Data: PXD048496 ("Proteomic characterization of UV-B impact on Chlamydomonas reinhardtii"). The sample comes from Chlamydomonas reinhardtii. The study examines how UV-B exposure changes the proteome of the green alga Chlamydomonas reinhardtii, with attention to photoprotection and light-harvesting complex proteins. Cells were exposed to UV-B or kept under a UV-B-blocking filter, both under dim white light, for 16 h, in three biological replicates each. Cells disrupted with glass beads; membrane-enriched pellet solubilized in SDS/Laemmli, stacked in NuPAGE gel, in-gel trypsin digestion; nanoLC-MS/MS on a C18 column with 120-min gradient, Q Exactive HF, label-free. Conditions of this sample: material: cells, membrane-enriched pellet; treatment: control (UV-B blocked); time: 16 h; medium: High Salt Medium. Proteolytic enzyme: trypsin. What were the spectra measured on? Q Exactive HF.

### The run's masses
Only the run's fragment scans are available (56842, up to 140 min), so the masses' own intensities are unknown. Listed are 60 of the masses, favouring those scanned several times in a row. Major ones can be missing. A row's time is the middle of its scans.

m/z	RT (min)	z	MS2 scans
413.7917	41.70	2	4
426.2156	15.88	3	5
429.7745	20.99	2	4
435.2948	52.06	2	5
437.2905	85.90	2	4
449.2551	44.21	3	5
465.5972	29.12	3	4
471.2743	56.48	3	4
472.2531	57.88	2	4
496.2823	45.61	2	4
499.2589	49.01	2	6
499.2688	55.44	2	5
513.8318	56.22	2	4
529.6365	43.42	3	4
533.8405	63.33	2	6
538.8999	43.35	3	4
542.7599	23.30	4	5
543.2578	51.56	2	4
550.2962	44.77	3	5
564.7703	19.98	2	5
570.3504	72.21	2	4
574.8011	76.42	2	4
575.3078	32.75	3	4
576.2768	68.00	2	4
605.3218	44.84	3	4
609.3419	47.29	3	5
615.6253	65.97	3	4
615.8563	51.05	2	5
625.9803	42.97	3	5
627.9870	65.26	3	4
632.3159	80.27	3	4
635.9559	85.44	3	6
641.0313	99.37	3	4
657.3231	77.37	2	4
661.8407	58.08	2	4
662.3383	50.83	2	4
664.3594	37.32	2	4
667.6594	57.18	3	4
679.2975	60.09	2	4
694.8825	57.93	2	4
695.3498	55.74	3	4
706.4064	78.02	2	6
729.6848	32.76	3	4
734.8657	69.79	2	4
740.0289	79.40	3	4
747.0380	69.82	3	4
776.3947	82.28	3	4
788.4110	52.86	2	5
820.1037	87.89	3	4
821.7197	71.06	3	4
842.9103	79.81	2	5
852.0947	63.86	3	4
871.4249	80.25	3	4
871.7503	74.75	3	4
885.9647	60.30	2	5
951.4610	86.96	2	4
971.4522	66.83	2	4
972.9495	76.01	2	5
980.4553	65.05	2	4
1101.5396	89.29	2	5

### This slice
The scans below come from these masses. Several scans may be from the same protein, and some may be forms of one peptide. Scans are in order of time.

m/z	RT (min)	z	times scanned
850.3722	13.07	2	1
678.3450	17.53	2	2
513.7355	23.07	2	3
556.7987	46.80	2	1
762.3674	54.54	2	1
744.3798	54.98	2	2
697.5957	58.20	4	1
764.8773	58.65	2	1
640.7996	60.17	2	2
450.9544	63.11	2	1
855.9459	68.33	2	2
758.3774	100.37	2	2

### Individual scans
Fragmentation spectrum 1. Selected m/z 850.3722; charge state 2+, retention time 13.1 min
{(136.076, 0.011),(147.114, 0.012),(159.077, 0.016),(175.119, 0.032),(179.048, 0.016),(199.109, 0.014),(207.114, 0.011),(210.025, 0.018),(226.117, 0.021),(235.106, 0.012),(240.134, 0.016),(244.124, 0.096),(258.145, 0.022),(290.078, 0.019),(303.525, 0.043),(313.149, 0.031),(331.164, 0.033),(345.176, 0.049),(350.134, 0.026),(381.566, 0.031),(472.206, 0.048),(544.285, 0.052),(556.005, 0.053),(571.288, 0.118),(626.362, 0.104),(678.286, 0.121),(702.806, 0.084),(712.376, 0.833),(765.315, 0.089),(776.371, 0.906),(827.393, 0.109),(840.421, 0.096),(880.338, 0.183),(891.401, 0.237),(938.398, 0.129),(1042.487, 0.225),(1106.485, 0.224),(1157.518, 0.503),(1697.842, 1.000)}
Assigned peaks: y1 175.119, y7 776.371, y8 891.401, y10 1106.485, b4 331.164, y5-CH4SO 544.285, y7-CH4SO 712.376, y10-CH4SO 1042.487, y11-CH4SO 1157.518, b3-H2O 226.117, b4-H2O 313.149, int SFD 350.134
Top hit: TAASFDSQDPASM(ox)QAR at M+1
Estimated confidence: high, 90%
From: SET domain-containing protein (CHLRE_13g581900v5, A0A2K3D0F0)

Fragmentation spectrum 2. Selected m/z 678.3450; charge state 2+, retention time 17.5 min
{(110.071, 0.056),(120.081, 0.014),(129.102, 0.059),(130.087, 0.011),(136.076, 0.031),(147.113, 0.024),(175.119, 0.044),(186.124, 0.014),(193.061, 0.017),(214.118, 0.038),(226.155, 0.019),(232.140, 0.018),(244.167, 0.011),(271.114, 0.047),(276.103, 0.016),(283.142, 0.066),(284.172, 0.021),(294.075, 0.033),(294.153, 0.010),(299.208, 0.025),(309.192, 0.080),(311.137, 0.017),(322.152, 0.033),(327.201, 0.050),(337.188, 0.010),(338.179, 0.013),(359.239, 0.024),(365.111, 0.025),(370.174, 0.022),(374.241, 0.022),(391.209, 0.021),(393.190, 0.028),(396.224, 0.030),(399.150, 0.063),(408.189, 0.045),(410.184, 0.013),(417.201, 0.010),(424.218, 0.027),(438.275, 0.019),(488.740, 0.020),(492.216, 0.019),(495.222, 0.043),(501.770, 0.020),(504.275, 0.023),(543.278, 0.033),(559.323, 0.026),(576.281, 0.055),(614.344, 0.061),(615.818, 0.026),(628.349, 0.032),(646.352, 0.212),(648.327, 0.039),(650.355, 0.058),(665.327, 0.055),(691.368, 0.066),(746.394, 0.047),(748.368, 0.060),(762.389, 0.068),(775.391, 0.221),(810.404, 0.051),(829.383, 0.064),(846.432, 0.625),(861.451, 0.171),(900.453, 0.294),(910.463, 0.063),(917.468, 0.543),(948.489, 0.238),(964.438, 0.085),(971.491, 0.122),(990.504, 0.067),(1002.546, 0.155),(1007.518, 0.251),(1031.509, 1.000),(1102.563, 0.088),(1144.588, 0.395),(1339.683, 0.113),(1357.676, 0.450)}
Assigned peaks: none made
Top hit: no peptide assigned

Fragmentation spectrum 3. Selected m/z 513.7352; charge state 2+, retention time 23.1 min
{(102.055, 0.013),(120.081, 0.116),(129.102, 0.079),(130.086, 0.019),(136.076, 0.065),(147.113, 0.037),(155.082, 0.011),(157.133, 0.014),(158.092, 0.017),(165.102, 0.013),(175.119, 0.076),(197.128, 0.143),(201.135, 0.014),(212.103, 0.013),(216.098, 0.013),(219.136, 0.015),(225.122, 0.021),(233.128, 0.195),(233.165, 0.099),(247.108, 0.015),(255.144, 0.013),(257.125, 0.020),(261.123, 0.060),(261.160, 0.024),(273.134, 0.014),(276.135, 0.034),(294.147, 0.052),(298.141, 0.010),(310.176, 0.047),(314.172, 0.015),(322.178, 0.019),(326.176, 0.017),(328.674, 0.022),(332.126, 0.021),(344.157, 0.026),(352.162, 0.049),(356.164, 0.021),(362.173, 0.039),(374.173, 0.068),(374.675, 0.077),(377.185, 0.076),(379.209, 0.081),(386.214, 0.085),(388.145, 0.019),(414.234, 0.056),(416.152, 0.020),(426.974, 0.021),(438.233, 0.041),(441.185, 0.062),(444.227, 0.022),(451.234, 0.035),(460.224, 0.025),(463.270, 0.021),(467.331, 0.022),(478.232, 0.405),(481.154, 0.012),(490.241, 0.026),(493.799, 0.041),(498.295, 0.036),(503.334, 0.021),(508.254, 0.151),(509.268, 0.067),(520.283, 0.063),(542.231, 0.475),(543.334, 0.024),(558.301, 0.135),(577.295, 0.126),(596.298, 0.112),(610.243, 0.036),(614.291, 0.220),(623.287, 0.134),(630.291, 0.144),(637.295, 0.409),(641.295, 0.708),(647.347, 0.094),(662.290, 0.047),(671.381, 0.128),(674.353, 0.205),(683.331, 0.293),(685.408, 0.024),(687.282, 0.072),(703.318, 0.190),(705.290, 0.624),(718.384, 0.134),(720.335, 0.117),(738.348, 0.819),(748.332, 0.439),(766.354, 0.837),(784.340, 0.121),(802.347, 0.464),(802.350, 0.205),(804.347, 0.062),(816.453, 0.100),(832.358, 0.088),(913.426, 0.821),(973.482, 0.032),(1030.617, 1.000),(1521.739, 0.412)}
Assigned peaks: y1 147.113, y2 294.147, y3 441.185, y4 542.231, y5 705.290, y6 802.347, b2 225.122, b3 322.178, y1-H2O 129.102, y1-NH3 130.086, y3-CH4SO 377.185, y4-CH4SO 478.232, y5-CH4SO 641.295, y5-H2O 687.282, y6-CH4SO 738.348, y6-H2O 784.340, a2 197.128, imm(Y) 136.076
Top hit: (pyro)-QIPYTM(ox)M(ox)K
Estimated confidence: very high, 99%
From: CR057 protein (CHLRE_03g172300v5, Q84X74)

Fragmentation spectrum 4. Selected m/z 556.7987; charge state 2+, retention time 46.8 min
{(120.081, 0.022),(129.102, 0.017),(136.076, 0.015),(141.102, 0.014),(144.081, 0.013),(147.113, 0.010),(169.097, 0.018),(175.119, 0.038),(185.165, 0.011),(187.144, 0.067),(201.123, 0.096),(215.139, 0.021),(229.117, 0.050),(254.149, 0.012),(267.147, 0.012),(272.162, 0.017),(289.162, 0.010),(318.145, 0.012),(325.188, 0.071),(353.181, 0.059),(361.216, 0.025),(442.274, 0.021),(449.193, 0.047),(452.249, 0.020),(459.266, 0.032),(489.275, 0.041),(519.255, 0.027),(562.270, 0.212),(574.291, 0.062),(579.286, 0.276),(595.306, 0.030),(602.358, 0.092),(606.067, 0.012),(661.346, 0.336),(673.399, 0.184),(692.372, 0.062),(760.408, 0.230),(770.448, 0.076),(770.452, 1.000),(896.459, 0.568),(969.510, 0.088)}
Assigned peaks: y1 175.119, y2 289.162, y3 449.193, y4 562.270, y5 661.346, y6 760.408, b4 353.181, b5 452.249, a4 325.188
Top hit: (pyro)-QAGLVVLC(cam)NR
Estimated confidence: very high, 99%
From: Uncharacterized protein (CHLRE_01g070202v5, A0A2K3E8J0)
Probable co-eluting peptide: DILPALQVSR (2+), giving b2 229.117, y3 361.216, y4 489.275, y5 602.358, y6 673.399, y7 770.452

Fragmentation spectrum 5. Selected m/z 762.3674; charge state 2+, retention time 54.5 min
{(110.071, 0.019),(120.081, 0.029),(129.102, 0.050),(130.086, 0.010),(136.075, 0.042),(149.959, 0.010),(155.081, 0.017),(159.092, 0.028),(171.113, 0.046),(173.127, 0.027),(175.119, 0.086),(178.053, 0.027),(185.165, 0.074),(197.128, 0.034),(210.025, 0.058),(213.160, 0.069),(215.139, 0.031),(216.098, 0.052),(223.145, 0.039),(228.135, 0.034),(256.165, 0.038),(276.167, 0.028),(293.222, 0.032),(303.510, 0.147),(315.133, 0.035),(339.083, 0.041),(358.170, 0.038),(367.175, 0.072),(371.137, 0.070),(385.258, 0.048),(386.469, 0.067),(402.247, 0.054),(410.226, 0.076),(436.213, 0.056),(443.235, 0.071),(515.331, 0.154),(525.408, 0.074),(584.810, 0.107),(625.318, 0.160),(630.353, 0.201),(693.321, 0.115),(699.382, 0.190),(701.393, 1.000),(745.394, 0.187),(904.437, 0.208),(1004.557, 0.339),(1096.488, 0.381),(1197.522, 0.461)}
Assigned peaks: none made
Top hit: not identified

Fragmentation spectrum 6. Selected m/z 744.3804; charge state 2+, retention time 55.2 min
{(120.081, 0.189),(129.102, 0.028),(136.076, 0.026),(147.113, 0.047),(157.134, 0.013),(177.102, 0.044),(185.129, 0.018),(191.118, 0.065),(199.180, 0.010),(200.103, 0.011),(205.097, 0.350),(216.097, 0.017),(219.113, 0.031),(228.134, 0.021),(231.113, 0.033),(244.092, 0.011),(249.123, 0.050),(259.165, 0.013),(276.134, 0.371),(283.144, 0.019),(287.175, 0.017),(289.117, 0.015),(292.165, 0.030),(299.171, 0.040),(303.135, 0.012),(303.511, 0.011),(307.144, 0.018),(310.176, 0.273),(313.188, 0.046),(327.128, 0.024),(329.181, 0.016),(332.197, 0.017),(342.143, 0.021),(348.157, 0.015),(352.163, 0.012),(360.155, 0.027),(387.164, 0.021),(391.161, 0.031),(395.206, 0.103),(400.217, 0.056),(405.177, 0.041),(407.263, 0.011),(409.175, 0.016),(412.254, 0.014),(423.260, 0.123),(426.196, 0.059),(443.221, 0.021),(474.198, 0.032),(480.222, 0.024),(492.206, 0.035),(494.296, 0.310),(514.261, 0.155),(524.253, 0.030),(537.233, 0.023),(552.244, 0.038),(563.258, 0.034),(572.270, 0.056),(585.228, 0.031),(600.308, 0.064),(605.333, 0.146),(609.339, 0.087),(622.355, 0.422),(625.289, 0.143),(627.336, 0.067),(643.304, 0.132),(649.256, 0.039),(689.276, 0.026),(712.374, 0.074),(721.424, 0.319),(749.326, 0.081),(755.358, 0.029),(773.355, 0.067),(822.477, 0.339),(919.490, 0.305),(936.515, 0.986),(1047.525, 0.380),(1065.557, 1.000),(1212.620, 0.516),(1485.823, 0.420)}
Assigned peaks: y1 147.113, y2 310.176, y3 423.260, y4 494.296, y5 622.355, y6 721.424, y7 822.477, y8 936.515, y9 1065.557, y10 1212.620, b2 205.097, b3 276.134, b5 552.244, y1-H2O 129.102, y2-H2O 292.165, y5-NH3 605.333, y8-NH3 919.490, b6-NH3 649.256, b7-H2O 749.326, a2 177.102, a5 524.253, int AI-CO 157.134, int AI 185.129, int AF-CO 191.118, int QA 200.103, int NT 216.097, int AF 219.113, int VQ 228.134, int EN 244.092, int VQA 299.171, int QAI 313.188, int TVQ 329.181, int AFE 348.157, int FEN 391.161, int TVQA 400.217, int GAFE 405.177, int VQAI 412.254, int NTVQ 443.221, int FENT 492.206, imm(F) 120.081, imm(Y) 136.076
Top hit: FGAFENTVQAIYK
Estimated confidence: very high, 99%
From: CR057 protein (CHLRE_03g172300v5, Q84X74)

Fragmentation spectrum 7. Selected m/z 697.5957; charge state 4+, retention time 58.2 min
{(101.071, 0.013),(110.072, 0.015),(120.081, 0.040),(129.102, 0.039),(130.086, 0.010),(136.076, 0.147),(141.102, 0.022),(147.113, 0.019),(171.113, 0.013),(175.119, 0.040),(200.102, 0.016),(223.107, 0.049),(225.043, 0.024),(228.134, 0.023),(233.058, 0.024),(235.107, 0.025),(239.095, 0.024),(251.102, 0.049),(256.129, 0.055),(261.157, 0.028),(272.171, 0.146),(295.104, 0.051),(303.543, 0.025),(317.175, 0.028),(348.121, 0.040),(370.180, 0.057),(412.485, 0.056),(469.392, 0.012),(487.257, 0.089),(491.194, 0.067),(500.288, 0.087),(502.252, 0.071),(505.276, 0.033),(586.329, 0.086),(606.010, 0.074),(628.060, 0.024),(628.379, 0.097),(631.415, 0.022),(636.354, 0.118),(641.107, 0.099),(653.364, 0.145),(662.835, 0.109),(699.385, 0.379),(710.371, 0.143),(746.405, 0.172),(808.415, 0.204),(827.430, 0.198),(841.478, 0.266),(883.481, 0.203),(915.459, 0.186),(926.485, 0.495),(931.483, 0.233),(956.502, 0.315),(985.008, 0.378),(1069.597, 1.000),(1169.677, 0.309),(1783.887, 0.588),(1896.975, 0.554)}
Assigned peaks: y1 175.119, y2 272.171, y4 500.288, y5 628.379, y7 841.478, y8 956.502, y9 1069.597, y11(2+) 653.364, y15 1783.887, y16 1896.975, b2 251.102, b3-H2O 348.121, a2 223.107, int AQ 200.102, int PAS 256.129, int LF 261.157, imm(Q) 101.071, imm(H) 110.072, imm(F) 120.081, imm(Y) 136.076
Top hit: YSDPASAQALFDSEHVIDNVKVEPR
Estimated confidence: high, 90%
From: Uncharacterized protein (CHLRE_10g428200v5, A8IBU6)

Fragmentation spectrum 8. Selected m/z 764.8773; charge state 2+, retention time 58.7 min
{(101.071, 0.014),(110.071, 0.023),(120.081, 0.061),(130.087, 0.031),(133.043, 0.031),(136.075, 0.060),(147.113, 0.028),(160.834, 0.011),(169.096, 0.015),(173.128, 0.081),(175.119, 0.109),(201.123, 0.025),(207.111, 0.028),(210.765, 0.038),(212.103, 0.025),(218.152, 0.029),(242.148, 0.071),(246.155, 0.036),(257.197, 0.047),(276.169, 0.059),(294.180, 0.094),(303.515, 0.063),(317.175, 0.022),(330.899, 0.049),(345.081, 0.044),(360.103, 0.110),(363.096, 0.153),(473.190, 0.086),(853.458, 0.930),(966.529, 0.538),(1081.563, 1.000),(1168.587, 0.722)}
Assigned peaks: y1 175.119, y2 246.155, y7 853.458, y8 966.529, y9 1081.563, y10 1168.587, b2 201.123, a2 173.128, int C(cam)SD 363.096, imm(F) 120.081, imm(C(cam)) 133.043, imm(Y) 136.075
Top hit: TVC(cam)SDLSPFYLAR
Estimated confidence: very high, 99%
From: Methyltransferase type 11 domain-containing protein (CHLRE_06g286350v5, A0A2K3DQ49)

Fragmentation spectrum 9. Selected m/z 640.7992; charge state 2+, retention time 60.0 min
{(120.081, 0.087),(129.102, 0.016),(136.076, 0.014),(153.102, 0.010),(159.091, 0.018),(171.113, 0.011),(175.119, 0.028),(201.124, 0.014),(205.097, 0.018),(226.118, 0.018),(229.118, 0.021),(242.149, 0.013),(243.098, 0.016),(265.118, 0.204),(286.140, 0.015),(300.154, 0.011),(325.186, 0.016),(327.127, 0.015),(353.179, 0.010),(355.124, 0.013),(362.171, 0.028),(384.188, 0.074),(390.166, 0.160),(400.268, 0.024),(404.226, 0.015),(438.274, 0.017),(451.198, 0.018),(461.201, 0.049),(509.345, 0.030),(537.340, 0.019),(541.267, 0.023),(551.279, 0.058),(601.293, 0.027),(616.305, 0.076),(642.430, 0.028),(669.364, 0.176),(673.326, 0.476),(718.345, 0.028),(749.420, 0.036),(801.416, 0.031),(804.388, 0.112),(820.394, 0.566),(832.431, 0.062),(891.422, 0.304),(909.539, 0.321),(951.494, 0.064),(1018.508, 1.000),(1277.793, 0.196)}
Assigned peaks: y1 175.119, y6 616.305, y7 673.326, y8 820.394, b2 243.098, b3 390.166, b4 461.201, y3-NH3 384.188, y5-H2O 541.267, a3 362.171, int FG 205.097, imm(F) 120.081
Top hit: (fo)-DVFAFGGSAPER
Estimated confidence: high, 90%
From: Lhc-like protein Lhl1 (Lhl1, Q5W9T4)

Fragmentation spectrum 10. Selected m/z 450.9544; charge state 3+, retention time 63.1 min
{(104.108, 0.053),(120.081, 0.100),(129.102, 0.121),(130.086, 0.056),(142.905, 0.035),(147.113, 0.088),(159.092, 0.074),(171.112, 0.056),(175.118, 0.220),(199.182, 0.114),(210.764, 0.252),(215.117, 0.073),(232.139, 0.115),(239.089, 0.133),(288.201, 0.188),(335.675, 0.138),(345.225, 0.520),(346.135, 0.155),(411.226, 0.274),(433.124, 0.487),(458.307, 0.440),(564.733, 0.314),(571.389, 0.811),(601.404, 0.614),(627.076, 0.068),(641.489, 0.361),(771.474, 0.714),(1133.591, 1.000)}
Assigned peaks: y1 175.118, y2 232.139, y3 345.225, y4 458.307, y5 571.389, y7 771.474, y2-NH3 215.117
Top hit: LKQPLAELLLGR
Estimated confidence: very high, 99%
From: DNA-directed RNA polymerase I subunit rpa49 (CHLRE_01g070567v5, A0A2K3E8L0)

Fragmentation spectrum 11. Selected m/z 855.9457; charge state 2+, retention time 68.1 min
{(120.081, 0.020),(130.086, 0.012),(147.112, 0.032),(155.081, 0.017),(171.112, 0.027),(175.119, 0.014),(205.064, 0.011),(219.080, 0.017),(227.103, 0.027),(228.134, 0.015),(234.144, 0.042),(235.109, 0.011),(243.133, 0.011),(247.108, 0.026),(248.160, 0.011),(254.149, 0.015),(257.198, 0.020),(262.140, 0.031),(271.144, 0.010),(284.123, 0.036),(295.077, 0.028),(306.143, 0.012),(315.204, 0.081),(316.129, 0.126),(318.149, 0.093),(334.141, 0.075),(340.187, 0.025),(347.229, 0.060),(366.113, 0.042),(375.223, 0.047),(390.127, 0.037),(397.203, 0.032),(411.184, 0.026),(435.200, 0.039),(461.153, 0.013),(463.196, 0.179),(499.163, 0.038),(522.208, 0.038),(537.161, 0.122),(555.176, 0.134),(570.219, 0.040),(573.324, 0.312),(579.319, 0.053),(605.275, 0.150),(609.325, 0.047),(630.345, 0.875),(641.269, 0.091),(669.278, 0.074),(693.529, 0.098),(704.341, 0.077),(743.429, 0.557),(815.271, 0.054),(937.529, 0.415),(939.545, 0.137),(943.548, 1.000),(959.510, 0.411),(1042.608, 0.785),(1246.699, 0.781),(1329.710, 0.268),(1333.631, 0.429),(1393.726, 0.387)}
Assigned peaks: y1 147.112, y2 234.144, y3 347.229, y5 573.324, y6 630.345, y7 743.429, y9 943.548, y10 1042.608, y12 1246.699, y13 1393.726, b2 171.112, b3 318.149, b5 522.208, b6 669.278, y1-NH3 130.086, b3-CH4SO 254.149, b6-CH4SO 605.275, b7-CH4SO 704.341, int GP 155.081, int M(ox)G 205.064, int AM(ox) 219.080, int PE 227.103, int EL 243.133, int GPE 284.123, int M(ox)M(ox) 295.077, int PEL 340.187, int AM(ox)M(ox) 366.113, int M(ox)M(ox)GF 499.163, imm(F) 120.081
Top hit: VAM(ox)M(ox)GFVSILGPELSK
Estimated confidence: very high, 99%
From: Lhc-like protein Lhl1 (Lhl1, Q5W9T4)

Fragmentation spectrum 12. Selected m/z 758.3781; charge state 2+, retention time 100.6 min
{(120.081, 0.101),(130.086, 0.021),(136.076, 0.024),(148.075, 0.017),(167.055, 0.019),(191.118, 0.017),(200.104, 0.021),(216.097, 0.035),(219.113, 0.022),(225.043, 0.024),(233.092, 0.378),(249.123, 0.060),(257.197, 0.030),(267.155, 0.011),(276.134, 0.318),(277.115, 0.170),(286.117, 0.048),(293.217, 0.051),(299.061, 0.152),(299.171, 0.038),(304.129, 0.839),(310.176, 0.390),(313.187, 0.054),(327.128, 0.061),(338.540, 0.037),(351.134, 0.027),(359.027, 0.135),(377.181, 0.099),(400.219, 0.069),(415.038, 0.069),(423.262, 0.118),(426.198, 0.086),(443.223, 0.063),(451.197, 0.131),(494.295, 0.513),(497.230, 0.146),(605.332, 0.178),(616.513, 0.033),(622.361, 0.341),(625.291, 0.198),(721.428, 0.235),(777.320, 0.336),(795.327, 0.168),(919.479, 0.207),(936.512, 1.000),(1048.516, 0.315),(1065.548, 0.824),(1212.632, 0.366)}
Relative to scan 6, this peptide measures about 28.00 Da heavier. Recurring here: scan 6's y2, y3, y4, y5, y6, y8, y9 and y10. Shifted by that mass: that scan's b2 to 233.092, b3 to 304.129.
Assigned peaks: y2 310.176, y3 423.262, y4 494.295, y5 622.361, y6 721.428, y8 936.512, y9 1065.548, y10 1212.632, b2 233.092, b3 304.129, b4 451.197, b7 795.327, y1-NH3 130.086, y5-NH3 605.332, y8-NH3 919.479, y9-NH3 1048.516, b3-H2O 286.117, b7-H2O 777.320, a1 148.075, a3 276.134, int AF-CO 191.118, int QA 200.104, int NT 216.097, int AF 219.113, int VQA 299.171, int QAI 313.187, int TVQA 400.219, int NTVQ 443.223, imm(F) 120.081, imm(Y) 136.076
Top hit: (fo)-FGAFENTVQAIYK
Estimated confidence: high, 85%
From: CR057 protein (CHLRE_03g172300v5, Q84X74)

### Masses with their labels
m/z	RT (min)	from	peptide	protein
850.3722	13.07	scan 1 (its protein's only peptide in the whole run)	TAASFDSQDPASM(ox)QAR at M+1	SET domain-containing protein (A0A2K3D0F0) (rests on one peptide)
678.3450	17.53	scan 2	unknown	-
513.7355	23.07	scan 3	(pyro)-QIPYTM(ox)M(ox)K	CR057 protein (Q84X74)
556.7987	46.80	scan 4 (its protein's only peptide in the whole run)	(pyro)-QAGLVVLC(cam)NR	Uncharacterized protein (A0A2K3E8J0) (rests on one peptide)
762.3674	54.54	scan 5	unknown	-
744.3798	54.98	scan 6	FGAFENTVQAIYK	CR057 protein (Q84X74)
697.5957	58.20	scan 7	YSDPASAQALFDSEHVIDNVKVEPR	Uncharacterized protein (A8IBU6)
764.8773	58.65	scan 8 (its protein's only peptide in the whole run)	TVC(cam)SDLSPFYLAR	Methyltransferase type 11 domain-containing protein (A0A2K3DQ49) (rests on one peptide)
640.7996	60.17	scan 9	(fo)-DVFAFGGSAPER	Lhl1
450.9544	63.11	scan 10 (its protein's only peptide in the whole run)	LKQPLAELLLGR	DNA-directed RNA polymerase I subunit rpa49 (A0A2K3E8L0) (rests on one peptide)
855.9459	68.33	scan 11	VAM(ox)M(ox)GFVSILGPELSK	Lhl1
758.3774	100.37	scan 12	(fo)-FGAFENTVQAIYK	CR057 protein (Q84X74)

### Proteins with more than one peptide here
- Scans 3, 6 and 12: 2 peptides of CR057 protein (CHLRE_03g172300v5, Q84X74). These scans cover residues 224-244 of its 351 residues.
- Scans 9 and 11: 2 peptides of Lhc-like protein Lhl1 (Lhl1, Q5W9T4). These scans cover residues 51-62 and 67-82 of its 175 residues.